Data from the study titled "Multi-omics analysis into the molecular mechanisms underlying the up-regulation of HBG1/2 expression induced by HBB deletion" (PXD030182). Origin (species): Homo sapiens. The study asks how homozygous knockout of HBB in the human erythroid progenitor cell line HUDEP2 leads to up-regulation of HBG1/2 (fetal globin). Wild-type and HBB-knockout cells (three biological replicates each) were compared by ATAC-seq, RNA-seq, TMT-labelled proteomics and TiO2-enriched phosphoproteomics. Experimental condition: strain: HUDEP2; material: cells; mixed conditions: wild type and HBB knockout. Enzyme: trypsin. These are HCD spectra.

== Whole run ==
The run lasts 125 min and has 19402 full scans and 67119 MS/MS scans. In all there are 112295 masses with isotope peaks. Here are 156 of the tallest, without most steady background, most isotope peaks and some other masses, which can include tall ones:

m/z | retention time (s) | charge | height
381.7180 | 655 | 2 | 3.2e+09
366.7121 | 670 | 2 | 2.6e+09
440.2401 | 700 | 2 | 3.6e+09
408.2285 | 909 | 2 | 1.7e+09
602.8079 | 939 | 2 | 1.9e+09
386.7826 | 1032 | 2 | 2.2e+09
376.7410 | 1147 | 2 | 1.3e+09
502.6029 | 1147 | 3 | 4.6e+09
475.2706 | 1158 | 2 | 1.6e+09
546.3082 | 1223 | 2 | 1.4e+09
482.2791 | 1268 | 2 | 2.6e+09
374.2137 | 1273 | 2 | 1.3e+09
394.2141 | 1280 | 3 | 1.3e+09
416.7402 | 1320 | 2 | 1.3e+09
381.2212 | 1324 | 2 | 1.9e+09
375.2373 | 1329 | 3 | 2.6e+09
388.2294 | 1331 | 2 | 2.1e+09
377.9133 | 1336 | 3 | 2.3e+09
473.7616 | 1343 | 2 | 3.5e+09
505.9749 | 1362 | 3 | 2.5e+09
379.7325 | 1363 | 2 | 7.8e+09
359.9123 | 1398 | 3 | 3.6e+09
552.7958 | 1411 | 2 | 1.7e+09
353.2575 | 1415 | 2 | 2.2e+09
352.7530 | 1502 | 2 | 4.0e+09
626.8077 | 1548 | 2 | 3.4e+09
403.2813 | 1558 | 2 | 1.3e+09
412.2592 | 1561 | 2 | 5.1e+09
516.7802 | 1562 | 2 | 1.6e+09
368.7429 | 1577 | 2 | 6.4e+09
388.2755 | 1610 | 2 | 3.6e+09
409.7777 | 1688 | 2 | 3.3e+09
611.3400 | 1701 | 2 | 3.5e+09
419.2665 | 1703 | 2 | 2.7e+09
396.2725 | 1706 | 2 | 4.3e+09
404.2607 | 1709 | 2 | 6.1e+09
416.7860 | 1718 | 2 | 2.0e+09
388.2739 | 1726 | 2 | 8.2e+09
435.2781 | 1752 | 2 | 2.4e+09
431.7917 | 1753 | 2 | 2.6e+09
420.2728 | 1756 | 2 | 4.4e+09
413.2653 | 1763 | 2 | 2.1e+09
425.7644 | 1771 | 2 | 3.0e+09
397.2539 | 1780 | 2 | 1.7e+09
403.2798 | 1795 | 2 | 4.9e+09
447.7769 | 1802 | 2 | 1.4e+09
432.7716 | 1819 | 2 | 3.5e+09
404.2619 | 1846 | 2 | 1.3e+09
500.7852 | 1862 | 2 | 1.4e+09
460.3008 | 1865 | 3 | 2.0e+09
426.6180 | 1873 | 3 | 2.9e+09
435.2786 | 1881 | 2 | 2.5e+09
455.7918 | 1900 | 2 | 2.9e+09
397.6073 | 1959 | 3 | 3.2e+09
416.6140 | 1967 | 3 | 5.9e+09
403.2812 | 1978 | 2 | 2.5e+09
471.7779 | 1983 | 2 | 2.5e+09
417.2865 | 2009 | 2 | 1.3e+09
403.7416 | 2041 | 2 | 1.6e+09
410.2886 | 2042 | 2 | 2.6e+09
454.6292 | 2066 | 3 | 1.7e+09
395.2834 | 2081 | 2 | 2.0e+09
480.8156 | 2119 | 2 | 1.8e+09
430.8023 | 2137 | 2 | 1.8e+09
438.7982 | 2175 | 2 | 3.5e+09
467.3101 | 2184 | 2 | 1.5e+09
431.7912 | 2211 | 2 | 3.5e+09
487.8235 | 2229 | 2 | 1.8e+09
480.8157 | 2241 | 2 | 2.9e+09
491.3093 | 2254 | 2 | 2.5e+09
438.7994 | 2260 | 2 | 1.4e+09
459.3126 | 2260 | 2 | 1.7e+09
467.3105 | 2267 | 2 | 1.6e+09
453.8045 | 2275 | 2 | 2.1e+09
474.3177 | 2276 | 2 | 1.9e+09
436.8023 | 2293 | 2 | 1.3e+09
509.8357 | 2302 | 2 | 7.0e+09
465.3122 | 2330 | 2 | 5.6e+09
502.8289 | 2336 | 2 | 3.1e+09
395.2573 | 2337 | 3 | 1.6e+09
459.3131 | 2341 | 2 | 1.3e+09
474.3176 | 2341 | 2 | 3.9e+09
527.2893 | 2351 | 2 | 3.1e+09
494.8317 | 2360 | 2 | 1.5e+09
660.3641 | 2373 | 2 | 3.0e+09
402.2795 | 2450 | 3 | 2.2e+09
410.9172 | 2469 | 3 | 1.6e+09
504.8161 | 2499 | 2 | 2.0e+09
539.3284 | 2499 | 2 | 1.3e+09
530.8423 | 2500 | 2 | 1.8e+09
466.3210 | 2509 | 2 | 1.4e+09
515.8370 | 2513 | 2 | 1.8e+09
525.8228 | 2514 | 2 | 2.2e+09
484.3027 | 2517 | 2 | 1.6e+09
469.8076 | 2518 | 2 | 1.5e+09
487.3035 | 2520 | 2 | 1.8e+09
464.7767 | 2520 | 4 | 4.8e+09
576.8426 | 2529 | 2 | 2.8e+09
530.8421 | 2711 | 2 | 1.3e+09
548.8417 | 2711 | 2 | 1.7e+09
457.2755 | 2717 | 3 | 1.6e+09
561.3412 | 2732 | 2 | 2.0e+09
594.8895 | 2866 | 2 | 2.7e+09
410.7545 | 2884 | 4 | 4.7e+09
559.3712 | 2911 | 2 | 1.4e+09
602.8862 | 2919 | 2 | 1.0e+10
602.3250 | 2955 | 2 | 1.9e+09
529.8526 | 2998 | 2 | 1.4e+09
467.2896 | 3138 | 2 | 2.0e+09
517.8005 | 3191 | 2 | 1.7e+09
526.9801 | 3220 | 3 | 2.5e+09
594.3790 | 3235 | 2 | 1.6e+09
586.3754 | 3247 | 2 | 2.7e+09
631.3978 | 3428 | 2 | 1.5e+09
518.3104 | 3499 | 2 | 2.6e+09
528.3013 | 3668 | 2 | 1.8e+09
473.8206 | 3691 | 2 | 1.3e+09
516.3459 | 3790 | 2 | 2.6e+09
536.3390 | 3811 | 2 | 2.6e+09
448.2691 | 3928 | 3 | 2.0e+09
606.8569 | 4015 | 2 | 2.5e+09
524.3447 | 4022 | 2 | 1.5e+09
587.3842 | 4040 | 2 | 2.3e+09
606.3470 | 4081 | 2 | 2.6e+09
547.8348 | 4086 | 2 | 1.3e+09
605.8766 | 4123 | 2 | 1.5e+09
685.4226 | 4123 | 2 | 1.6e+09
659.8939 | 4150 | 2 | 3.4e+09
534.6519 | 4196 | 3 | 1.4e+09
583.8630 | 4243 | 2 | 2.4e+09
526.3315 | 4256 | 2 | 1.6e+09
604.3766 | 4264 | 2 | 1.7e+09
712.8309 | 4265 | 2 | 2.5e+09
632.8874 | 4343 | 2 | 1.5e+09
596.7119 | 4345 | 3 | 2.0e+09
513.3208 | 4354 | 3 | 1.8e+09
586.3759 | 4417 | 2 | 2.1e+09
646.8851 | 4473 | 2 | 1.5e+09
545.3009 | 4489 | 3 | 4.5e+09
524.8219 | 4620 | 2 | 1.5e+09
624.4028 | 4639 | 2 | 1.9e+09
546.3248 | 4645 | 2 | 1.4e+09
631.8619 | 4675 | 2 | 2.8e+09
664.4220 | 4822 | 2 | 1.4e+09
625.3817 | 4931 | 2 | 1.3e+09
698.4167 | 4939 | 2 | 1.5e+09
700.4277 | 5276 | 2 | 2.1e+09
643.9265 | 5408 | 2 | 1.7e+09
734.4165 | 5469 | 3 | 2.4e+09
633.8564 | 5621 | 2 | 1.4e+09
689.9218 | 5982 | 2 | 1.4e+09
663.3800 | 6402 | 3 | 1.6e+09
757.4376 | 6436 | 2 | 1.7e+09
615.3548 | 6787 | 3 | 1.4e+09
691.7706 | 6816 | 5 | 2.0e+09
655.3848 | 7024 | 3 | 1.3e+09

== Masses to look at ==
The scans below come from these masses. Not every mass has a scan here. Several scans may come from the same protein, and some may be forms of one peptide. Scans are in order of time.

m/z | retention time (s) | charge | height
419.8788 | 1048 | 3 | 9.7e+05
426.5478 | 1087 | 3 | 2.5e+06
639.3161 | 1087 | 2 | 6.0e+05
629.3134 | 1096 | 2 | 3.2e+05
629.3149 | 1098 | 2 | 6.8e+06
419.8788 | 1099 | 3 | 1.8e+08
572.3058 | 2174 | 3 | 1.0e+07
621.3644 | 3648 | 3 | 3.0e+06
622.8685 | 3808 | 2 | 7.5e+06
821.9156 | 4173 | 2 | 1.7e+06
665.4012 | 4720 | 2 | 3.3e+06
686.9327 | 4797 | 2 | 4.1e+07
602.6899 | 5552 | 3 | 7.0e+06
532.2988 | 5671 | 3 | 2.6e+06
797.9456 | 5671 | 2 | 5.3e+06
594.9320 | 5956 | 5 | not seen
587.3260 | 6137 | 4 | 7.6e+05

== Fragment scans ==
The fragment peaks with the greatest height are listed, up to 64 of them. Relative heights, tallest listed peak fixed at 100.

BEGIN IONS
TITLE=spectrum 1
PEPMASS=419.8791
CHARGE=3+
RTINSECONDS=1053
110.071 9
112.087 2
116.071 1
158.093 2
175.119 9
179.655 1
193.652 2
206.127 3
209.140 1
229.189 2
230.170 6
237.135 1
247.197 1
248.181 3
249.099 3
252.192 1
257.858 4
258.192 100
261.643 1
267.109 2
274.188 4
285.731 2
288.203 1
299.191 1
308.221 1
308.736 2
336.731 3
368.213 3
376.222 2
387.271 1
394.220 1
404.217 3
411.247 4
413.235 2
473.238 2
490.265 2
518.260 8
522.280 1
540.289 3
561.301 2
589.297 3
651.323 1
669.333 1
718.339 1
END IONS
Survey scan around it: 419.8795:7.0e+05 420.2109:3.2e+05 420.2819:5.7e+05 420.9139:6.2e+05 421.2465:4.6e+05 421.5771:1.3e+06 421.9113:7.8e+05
Annotated peaks: 175.12 -> y1 +R, 274.19 -> y2 +V, 411.25 -> y3 +H, 206.13 -> y3 2+, 540.29 -> y4 +E, 669.33 -> y5 +E, 404.22 -> b1 +[+229.1629]-C[+71.0371], 518.26 -> b2 +N, 589.30 -> b3 +A, 718.34 -> b4 +E, 158.09 -> y1-NH3, 394.22 -> y3-NH3, 522.28 -> y4-H2O, 261.64 -> y4-H2O 2+, 651.32 -> y5-H2O, 376.22 -> a1, 490.27 -> a2, 561.30 -> a3, 110.07 -> immonium H, 112.09 -> immonium R-NH3, 230.17 -> cleaved tag
Candidates, best first:
#1 [+229.1629]-C[+71.0371]NAEEHVR (confidence 90%)
Protein: Lysosome-associated membrane glycoprotein 1 (LAMP1, P11279)

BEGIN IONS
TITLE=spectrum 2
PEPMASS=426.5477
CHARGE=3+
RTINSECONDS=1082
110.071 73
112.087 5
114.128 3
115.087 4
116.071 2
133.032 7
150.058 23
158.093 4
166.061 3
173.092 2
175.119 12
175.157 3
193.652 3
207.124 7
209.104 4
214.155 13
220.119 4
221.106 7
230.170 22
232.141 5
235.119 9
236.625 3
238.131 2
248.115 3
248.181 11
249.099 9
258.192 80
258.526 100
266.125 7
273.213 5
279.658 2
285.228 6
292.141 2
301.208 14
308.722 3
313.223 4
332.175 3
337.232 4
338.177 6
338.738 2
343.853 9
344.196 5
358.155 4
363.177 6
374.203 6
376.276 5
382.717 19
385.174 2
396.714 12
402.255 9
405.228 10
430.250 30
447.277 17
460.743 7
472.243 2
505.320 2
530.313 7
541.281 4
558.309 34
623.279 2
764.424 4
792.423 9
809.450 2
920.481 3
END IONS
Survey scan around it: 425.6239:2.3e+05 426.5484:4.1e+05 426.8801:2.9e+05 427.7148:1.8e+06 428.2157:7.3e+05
Annotated peaks: 150.06 -> y1 +M, 358.16 -> y3 +HA, 301.21 -> b1 +[+229.1629]-A, 430.25 -> b2 +E, 558.31 -> b3 +Q, 792.42 -> b5 +PH, 396.71 -> b5 2+, 920.48 -> b6 +Q, 460.74 -> b6 2+, 541.28 -> b3-NH3, 273.21 -> a1, 402.26 -> a2, 530.31 -> a3, 764.42 -> a5, 363.18 -> internal-QPH, 110.07 -> immonium H, 230.17 -> cleaved tag
Candidates, best first:
#1 [+229.1629]-AEQPHQHAM (confidence 99%)
Protein: Insulin-degrading enzyme (IDE, P14735)

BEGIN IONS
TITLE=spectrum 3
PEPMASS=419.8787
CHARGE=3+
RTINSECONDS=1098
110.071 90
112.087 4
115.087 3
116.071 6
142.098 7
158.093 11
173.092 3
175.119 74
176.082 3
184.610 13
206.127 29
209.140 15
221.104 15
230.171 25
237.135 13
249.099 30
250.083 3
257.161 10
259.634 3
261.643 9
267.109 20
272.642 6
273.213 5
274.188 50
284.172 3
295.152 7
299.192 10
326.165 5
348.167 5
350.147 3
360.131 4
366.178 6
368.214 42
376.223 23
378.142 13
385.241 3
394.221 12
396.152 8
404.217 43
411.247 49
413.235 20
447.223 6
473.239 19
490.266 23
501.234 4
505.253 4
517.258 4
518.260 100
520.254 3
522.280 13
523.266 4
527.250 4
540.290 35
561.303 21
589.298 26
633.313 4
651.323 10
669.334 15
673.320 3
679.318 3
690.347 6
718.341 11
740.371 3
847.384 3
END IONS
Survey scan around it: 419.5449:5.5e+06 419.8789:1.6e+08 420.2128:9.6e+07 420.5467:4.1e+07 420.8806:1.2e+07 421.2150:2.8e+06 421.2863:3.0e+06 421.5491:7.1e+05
The same precursor as scan 1. Recurring here: scan 1's b3, b4, y1, y2, y3, y3 2+, y4 and y5.
Annotated peaks: 175.12 -> y1 +R, 274.19 -> y2 +V, 411.25 -> y3 +H, 206.13 -> y3 2+, 540.29 -> y4 +E, 669.33 -> y5 +E, 740.37 -> y6 +A, 404.22 -> b1 +[+229.1629]-C[+71.0371], 518.26 -> b2 +N, 589.30 -> b3 +A, 718.34 -> b4 +E, 847.38 -> b5 +E, 158.09 -> y1-NH3, 257.16 -> y2-NH3, 394.22 -> y3-NH3, 522.28 -> y4-H2O, 523.27 -> y4-NH3, 261.64 -> y4-H2O 2+, 651.32 -> y5-H2O, 326.17 -> y5-H2O 2+, 501.23 -> b2-NH3, 376.22 -> a1, 490.27 -> a2, 561.30 -> a3, 690.35 -> a4, 209.14 -> internal-HV-CO, 237.14 -> internal-HV, 249.10 -> internal-EH-H2O, 267.11 -> internal-EH, 348.17 -> internal-EHV-H2O, 366.18 -> internal-EHV, 378.14 -> internal-EEH-H2O, 396.15 -> internal-EEH, 110.07 -> immonium H, 112.09 -> immonium R-NH3, 230.17 -> cleaved tag
Candidates, best first:
#1 [+229.1629]-C[+71.0371]NAEEHVR (confidence 90%)
Protein: Lysosome-associated membrane glycoprotein 1 (LAMP1, P11279)

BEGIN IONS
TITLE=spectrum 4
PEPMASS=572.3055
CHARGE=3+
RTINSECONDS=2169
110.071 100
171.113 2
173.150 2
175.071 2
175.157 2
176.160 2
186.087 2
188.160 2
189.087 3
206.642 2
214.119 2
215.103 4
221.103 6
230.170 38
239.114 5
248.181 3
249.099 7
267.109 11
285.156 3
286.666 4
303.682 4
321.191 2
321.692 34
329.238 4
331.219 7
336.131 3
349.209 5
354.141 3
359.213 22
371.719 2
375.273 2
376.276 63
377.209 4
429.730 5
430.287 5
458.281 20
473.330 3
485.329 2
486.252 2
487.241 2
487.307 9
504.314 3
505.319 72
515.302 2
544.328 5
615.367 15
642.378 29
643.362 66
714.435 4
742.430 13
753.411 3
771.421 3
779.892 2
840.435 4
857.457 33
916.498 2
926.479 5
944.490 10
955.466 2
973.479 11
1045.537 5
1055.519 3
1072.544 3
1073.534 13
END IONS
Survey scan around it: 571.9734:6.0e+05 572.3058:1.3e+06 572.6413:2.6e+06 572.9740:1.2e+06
Annotated peaks: 376.28 -> y1 +K[+229.1629], 505.32 -> y2 +E, 642.38 -> y3 +H, 321.69 -> y3 2+, 771.42 -> y4 +E, 429.73 -> y5 2+ +S, 973.48 -> y6 +D, 487.24 -> y6 2+, 1072.54 -> y7 +V, 359.21 -> b1 +[+229.1629]-E, 458.28 -> b2 +V, 643.36 -> b4 +NA, 742.43 -> b5 +V, 857.46 -> b6 +D, 944.49 -> b7 +S, 1073.53 -> b8 +E, 487.31 -> y2-H2O, 753.41 -> y4-H2O, 377.21 -> y4-H2O 2+, 955.47 -> y6-H2O, 840.44 -> b6-NH3, 926.48 -> b7-H2O, 1055.52 -> b8-H2O, 331.22 -> a1, 430.29 -> a2, 544.33 -> a3, 615.37 -> a4, 714.44 -> a5, 916.50 -> a7, 1045.54 -> a8, 171.11 -> internal-AV, 186.09 -> internal-NA, 214.12 -> internal-VN, 215.10 -> internal-VD, 239.11 -> internal-EH-CO, 249.10 -> internal-EH-H2O, 267.11 -> internal-EH, 285.16 -> internal-VNA, 336.13 -> internal-SEH-H2O, 354.14 -> internal-SEH, 110.07 -> immonium H, 230.17 -> cleaved tag
Candidates, best first:
#1 [+229.1629]-EVNAVDSEHEK[+229.1629] (confidence 99%)
Protein: Insulin-degrading enzyme (IDE, P14735)

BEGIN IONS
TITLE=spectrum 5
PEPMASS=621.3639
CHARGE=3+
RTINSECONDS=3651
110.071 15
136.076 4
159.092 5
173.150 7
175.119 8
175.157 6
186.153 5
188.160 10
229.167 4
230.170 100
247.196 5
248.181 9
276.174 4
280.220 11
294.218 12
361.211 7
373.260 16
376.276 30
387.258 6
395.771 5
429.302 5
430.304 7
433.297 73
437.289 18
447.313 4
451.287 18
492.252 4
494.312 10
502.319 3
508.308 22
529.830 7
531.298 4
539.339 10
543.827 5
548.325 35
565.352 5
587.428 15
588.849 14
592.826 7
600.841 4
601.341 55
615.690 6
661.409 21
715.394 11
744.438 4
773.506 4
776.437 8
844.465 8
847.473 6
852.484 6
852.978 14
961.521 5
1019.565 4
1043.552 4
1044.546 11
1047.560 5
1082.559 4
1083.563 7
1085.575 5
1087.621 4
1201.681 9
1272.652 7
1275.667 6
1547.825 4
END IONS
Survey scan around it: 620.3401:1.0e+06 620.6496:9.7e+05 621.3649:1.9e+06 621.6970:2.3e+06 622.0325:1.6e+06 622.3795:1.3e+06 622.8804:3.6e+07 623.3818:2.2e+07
Annotated peaks: 376.28 -> y1 +K[+229.1629], 433.30 -> y2 +G, 548.33 -> y3 +N[+0.9840], 661.41 -> y4 +L, 776.44 -> y5 +D, 847.47 -> y6 +A, 961.52 -> y7 +N, 587.43 -> b1 +[+229.1629]-K[+229.1629], 294.22 -> b1 2+, 773.51 -> b2 +W, 387.26 -> b2 2+, 451.29 -> b3 2+ +Q, 508.31 -> b4 2+ +N, 543.83 -> b5 2+ +A, 1201.68 -> b6 +D, 601.34 -> b6 2+, 715.39 -> b8 2+ +LN[+0.9840], 531.30 -> y3-NH3, 592.83 -> b6-NH3 2+, 615.69 -> prec-NH3 3+, 159.09 -> immonium W, 230.17 -> cleaved tag
Candidates, best first:
#1 [+229.1629]-K[+229.1629]WQNADLN[+0.9840]GK[+229.1629] (confidence 99%)
Protein: Insulin-degrading enzyme (IDE, P14735)

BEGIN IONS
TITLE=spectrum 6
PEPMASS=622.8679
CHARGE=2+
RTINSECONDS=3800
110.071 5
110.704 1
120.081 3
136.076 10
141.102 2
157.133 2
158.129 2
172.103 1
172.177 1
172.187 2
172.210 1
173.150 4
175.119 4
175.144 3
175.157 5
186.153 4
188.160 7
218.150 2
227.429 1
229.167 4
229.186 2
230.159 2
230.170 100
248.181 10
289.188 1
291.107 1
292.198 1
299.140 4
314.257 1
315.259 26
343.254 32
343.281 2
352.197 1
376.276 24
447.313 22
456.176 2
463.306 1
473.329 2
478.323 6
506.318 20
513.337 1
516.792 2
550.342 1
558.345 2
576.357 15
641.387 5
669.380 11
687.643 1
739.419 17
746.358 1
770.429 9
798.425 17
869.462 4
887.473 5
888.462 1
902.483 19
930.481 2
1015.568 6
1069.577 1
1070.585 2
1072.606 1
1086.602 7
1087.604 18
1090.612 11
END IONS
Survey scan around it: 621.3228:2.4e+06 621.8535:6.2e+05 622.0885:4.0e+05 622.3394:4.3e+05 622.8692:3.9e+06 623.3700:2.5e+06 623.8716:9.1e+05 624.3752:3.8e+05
Annotated peaks: no ion series assigned
Candidates, best first: unknown

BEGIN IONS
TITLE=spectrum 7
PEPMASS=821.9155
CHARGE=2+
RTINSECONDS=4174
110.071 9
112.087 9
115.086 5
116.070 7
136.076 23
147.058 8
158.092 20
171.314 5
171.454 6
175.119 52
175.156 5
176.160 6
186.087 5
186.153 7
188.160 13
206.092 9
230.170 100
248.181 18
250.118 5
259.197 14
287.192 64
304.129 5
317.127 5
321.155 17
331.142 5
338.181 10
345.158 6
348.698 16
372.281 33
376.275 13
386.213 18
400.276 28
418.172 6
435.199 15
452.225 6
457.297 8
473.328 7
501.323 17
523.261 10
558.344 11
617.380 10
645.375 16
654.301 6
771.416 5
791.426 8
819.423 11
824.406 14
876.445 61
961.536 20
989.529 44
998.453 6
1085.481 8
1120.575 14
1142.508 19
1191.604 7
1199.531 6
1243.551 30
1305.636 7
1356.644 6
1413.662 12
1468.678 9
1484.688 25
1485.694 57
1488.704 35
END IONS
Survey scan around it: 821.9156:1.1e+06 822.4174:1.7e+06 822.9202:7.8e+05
Annotated peaks: 175.12 -> y1 +R, 338.18 -> y2 +Y, 452.23 -> y3 +N, 523.26 -> y4 +A, 654.30 -> y5 +M, 824.41 -> y7 +GL, 998.45 -> y8 +C[+71.0371], 1085.48 -> y9 +S, 1142.51 -> y10 +G, 1243.55 -> y11 +T, 1356.64 -> y12 +I, 287.19 -> b1 +[+229.1629]-G, 400.28 -> b2 +I, 501.32 -> b3 +T, 558.34 -> b4 +G, 645.38 -> b5 +S, 819.42 -> b6 +C[+71.0371], 876.45 -> b7 +G, 989.53 -> b8 +L, 1120.58 -> b9 +M, 1191.60 -> b10 +A, 1305.64 -> b11 +N, 158.09 -> y1-NH3, 321.16 -> y2-NH3, 435.20 -> y3-NH3, 259.20 -> a1, 372.28 -> a2, 473.33 -> a3, 617.38 -> a5, 791.43 -> a6, 961.54 -> a8, 186.09 -> internal-AN, 317.13 -> internal-MAN, 345.16 -> internal-C[+71.0371]GL, 112.09 -> immonium R-NH3, 136.08 -> immonium Y, 230.17 -> cleaved tag
Candidates, best first:
#1 [+229.1629]-GITGSC[+71.0371]GLMANYR (confidence 90%)
Protein: Malonyl-CoA decarboxylase, mitochondrial (MLYCD, O95822)

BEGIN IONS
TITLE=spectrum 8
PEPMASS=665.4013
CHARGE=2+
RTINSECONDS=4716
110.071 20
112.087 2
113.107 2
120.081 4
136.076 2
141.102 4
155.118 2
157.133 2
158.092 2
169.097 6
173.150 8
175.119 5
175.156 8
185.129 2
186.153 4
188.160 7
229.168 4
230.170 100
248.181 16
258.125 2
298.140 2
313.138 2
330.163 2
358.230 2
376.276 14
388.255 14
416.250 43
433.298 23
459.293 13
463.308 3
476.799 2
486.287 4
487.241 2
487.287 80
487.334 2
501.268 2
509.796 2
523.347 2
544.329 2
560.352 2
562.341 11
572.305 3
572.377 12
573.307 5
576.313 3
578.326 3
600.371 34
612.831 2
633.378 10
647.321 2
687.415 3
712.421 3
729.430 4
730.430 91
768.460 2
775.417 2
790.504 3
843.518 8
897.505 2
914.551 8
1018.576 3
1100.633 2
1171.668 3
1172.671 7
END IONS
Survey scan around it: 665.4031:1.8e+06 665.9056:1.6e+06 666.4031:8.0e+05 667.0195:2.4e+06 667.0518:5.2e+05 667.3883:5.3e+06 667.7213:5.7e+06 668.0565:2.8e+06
Annotated peaks: 376.28 -> y1 +K[+229.1629], 433.30 -> y2 +G, 562.34 -> y3 +E, 633.38 -> y4 +A, 730.43 -> y5 +P, 843.52 -> y6 +I, 914.55 -> y7 +A, 416.25 -> b1 +[+229.1629]-W, 487.29 -> b2 +A, 600.37 -> b3 +I, 768.46 -> b5 +PA, 897.51 -> b6 +E, 544.33 -> y3-H2O, 712.42 -> y5-H2O, 388.26 -> a1, 459.29 -> a2, 572.38 -> a3, 141.10 -> internal-PA-CO, 157.13 -> internal-AI-CO, 169.10 -> internal-PA, 185.13 -> internal-AI, 298.14 -> internal-PAE, 230.17 -> cleaved tag
Candidates, best first:
#1 [+229.1629]-WAIPAEGK[+229.1629] (confidence 99%)
Protein: Mitochondrial thiamine pyrophosphate carrier (SLC25A19, Q9HC21)

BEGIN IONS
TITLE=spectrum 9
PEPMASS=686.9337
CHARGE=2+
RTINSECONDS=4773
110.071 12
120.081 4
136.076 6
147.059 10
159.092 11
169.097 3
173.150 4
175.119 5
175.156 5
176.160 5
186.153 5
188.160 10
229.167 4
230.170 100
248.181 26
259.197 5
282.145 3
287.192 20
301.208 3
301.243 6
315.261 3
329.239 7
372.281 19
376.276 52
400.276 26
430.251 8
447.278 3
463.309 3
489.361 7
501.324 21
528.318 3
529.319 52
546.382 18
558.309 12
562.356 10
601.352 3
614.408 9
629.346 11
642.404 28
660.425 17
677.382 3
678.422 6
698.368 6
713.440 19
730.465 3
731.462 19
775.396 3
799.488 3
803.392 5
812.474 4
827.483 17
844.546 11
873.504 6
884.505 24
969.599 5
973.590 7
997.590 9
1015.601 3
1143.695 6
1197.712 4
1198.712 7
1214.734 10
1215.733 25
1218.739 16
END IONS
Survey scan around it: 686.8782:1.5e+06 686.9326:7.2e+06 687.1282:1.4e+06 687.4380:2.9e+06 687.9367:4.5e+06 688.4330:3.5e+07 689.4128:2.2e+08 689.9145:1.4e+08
Annotated peaks: 376.28 -> y1 +K[+229.1629], 489.36 -> y2 +I, 546.38 -> y3 +G, 660.43 -> y4 +N, 731.46 -> y5 +A, 844.55 -> y6 +L, 973.59 -> y7 +E, 287.19 -> b1 +[+229.1629]-G, 400.28 -> b2 +L, 529.32 -> b3 +E, 642.40 -> b4 +L, 713.44 -> b5 +A, 827.48 -> b6 +N, 884.51 -> b7 +G, 997.59 -> b8 +I, 259.20 -> a1, 372.28 -> a2, 501.32 -> a3, 614.41 -> a4, 799.49 -> a6, 969.60 -> a8, 678.42 -> prec-NH3 2+, 230.17 -> cleaved tag
Candidates, best first:
#1 [+229.1629]-GLELANGIK[+229.1629] (confidence 99%)
Protein: Insulin-degrading enzyme (IDE, P14735)

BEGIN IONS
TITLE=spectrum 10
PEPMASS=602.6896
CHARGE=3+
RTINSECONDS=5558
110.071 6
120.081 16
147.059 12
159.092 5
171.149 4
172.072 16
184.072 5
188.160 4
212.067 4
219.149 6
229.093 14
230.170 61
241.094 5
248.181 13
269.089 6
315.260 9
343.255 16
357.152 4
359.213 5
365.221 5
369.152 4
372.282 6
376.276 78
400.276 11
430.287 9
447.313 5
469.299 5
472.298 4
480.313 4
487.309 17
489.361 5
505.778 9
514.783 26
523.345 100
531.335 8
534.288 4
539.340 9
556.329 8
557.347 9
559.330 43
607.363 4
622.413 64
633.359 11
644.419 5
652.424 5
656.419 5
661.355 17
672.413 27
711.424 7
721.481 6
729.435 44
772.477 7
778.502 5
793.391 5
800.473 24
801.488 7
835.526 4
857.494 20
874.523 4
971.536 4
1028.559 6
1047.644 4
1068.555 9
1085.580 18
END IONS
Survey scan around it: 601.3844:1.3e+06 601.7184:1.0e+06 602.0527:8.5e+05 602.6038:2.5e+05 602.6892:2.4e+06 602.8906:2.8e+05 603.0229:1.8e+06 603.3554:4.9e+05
Annotated peaks: 376.28 -> y1 +K[+229.1629], 523.35 -> y2 +F, 622.41 -> y3 +V, 721.48 -> y4 +V, 778.50 -> y5 +G, 835.53 -> y6 +G, 343.26 -> b1 +[+229.1629]-I, 430.29 -> b2 +S, 559.33 -> b3 +E, 672.41 -> b4 +L, 729.44 -> b5 +G, 800.47 -> b6 +A, 857.49 -> b7 +G, 971.54 -> b8 +N, 1028.56 -> b9 +G, 1085.58 -> b10 +G, 711.42 -> b5-H2O, 1068.56 -> b10-NH3, 315.26 -> a1, 531.34 -> a3, 644.42 -> a4, 772.48 -> a6, 172.07 -> internal-GN, 229.09 -> internal-GNG, 120.08 -> immonium F, 230.17 -> cleaved tag
Candidates, best first:
#1 [+229.1629]-ISELGAGNGGVVFK[+229.1629] (confidence 99%)
Protein: Dual specificity mitogen-activated protein kinase kinase 1 (MAP2K1, Q02750)

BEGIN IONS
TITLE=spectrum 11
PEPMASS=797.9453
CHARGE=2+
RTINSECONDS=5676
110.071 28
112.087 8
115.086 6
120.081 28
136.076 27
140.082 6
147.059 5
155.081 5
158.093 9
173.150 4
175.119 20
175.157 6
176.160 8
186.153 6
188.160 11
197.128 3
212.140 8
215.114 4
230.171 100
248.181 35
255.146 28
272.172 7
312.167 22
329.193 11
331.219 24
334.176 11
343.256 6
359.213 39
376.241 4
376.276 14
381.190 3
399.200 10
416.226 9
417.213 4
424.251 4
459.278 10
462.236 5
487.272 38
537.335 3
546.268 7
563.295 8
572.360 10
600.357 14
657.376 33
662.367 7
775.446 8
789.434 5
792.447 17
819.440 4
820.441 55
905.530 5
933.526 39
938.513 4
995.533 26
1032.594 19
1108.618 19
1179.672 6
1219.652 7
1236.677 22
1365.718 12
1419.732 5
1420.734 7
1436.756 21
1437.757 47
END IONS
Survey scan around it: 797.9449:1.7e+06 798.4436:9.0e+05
Annotated peaks: 175.12 -> y1 +R, 272.17 -> y2 +P, 329.19 -> y3 +G, 416.23 -> y4 +S, 563.30 -> y5 +F, 662.37 -> y6 +V, 775.45 -> y7 +I, 938.51 -> y8 +Y, 995.53 -> y9 +G, 1108.62 -> y10 +L, 1236.68 -> y11 +Q, 359.21 -> b1 +[+229.1629]-E, 487.27 -> b2 +Q, 600.36 -> b3 +L, 657.38 -> b4 +G, 820.44 -> b5 +Y, 933.53 -> b6 +I, 1032.59 -> b7 +V, 1179.67 -> b8 +F, 158.09 -> y1-NH3, 255.15 -> y2-NH3, 312.17 -> y3-NH3, 399.20 -> y4-NH3, 546.27 -> y5-NH3, 1219.65 -> y11-NH3, 331.22 -> a1, 459.28 -> a2, 572.36 -> a3, 792.45 -> a5, 905.53 -> a6, 789.43 -> prec-NH3 2+, 155.08 -> internal-GP, 334.18 -> internal-LGY, 462.24 -> internal-QLGY, 112.09 -> immonium R-NH3, 120.08 -> immonium F, 136.08 -> immonium Y, 230.17 -> cleaved tag
Candidates, best first:
#1 [+229.1629]-EQLGYIVFSGPR (confidence 99%)
Protein: Insulin-degrading enzyme (IDE, P14735)

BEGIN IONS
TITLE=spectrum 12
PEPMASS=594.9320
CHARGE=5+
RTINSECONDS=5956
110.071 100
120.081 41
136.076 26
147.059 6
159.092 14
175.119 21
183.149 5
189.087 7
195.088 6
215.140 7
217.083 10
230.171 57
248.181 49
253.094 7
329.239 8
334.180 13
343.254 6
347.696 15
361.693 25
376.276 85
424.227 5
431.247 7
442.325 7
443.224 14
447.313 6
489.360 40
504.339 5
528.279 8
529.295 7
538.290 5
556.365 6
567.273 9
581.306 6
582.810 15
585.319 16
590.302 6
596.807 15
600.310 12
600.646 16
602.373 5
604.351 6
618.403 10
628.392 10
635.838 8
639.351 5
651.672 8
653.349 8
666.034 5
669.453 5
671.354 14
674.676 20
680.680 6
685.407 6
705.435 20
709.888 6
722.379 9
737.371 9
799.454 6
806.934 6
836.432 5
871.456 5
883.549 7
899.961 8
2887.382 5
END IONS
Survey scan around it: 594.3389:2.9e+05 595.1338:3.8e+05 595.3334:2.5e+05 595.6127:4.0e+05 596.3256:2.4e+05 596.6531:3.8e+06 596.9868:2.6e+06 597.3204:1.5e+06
Annotated peaks: 376.28 -> y1 +K[+229.1629], 489.36 -> y2 +L, 618.40 -> y3 +E, 705.44 -> y4 +S, 431.25 -> b2 +[+229.1629]-SN, 585.32 -> b4 +PG, 722.38 -> b5 +H, 361.69 -> b5 2+, 443.22 -> b6 2+ +Y, 528.28 -> b8 2+ +LG, 596.81 -> b9 2+ +H, 653.35 -> b10 2+ +L, 709.89 -> b11 2+ +I, 806.93 -> b13 2+ +GH, 538.29 -> b13 3+, 871.46 -> b14 2+ +E, 581.31 -> b14 3+, 899.96 -> b15 2+ +G, 600.31 -> b15 3+, 651.67 -> b17 3+ +PG, 680.68 -> b18 3+ +S, 189.09 -> internal-SE-CO, 195.09 -> internal-GH, 217.08 -> internal-SE, 110.07 -> immonium H, 136.08 -> immonium Y, 230.17 -> cleaved tag, 600.65 -> b15 3+ isotope
Candidates, best first:
#1 [+229.1629]-SNPGHYLGHLIGHEGPGSLLSELK[+229.1629] (confidence 99%)
Protein: Insulin-degrading enzyme (IDE, P14735)

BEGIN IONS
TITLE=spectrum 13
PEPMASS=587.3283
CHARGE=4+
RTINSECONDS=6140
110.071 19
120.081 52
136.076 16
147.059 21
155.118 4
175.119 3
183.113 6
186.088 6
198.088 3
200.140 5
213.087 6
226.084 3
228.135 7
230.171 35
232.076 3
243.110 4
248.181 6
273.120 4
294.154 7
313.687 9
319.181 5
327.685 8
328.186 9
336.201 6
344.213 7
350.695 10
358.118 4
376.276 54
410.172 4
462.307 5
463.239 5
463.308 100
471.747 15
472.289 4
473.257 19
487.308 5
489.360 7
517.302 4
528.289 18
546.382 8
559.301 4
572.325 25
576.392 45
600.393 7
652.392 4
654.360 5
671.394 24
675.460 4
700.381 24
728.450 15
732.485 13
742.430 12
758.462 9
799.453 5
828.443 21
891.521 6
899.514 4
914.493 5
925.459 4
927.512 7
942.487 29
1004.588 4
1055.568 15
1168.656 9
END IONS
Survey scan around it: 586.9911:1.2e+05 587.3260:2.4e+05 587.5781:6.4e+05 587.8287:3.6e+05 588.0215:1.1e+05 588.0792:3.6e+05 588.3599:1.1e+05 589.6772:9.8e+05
Annotated peaks: 376.28 -> y1 +K[+229.1629], 463.31 -> y2 +S, 576.39 -> y3 +I, 675.46 -> y4 +V, 732.49 -> y5 +G, 1004.59 -> y9, 344.21 -> b1 +[+229.1629]-N, 473.26 -> b2 +E, 700.38 -> b4 +NL, 828.44 -> b5 +Q, 942.49 -> b6 +N, 1055.57 -> b7 +L, 1168.66 -> b8 +L, 925.46 -> b6-NH3, 559.30 -> a3, 914.49 -> a6, 186.09 -> internal-GAG, 200.14 -> internal-NL-CO, 228.14 -> internal-NL, 232.08 -> internal-C[+71.0371]G, 243.11 -> internal-QN, 273.12 -> internal-GSGA, 230.17 -> cleaved tag
Candidates, best first:
#1 [+229.1629]-NENLQNLLC[+71.0371]GSGAGVISK[+229.1629] (confidence 90%)
Protein: Mitochondrial thiamine pyrophosphate carrier (SLC25A19, Q9HC21)

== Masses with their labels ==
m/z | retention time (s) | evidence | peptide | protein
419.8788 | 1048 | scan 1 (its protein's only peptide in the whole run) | [+229.1629]-C[+71.0371]NAEEHVR | LAMP1 (rests on one peptide)
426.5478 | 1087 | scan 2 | [+229.1629]-AEQPHQHAM | IDE
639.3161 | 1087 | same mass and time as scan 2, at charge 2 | [+229.1629]-AEQPHQHAM | IDE
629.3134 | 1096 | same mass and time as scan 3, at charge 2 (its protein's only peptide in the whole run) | [+229.1629]-C[+71.0371]NAEEHVR | LAMP1 (rests on one peptide)
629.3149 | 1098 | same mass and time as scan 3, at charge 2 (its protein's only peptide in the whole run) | [+229.1629]-C[+71.0371]NAEEHVR | LAMP1 (rests on one peptide)
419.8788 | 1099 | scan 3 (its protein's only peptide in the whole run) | [+229.1629]-C[+71.0371]NAEEHVR | LAMP1 (rests on one peptide)
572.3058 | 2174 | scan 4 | [+229.1629]-EVNAVDSEHEK[+229.1629] | IDE
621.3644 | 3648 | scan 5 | [+229.1629]-K[+229.1629]WQNADLN[+0.9840]GK[+229.1629] | IDE
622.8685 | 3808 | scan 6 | unassigned | -
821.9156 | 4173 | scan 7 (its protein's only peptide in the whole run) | [+229.1629]-GITGSC[+71.0371]GLMANYR | MLYCD (rests on one peptide)
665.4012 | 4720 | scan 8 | [+229.1629]-WAIPAEGK[+229.1629] | SLC25A19
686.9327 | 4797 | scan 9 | [+229.1629]-GLELANGIK[+229.1629] | IDE
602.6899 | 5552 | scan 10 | [+229.1629]-ISELGAGNGGVVFK[+229.1629] | MAP2K1
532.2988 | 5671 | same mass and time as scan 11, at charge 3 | [+229.1629]-EQLGYIVFSGPR | IDE
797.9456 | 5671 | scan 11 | [+229.1629]-EQLGYIVFSGPR | IDE
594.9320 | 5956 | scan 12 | [+229.1629]-SNPGHYLGHLIGHEGPGSLLSELK[+229.1629] | IDE
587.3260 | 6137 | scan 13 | [+229.1629]-NENLQNLLC[+71.0371]GSGAGVISK[+229.1629] | SLC25A19

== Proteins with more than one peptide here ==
- Scans 2, 4, 5, 9, 11 and 12: 6 peptides of Insulin-degrading enzyme (IDE, P14735). These scans cover residues 66-74, 182-192, 328-351, 512-521, 675-683 and 827-838 of its 1019 residues.
- Scans 8 and 13: 2 peptides of Mitochondrial thiamine pyrophosphate carrier (SLC25A19, Q9HC21). These scans cover residues 205-212 and 214-231 of its 320 residues.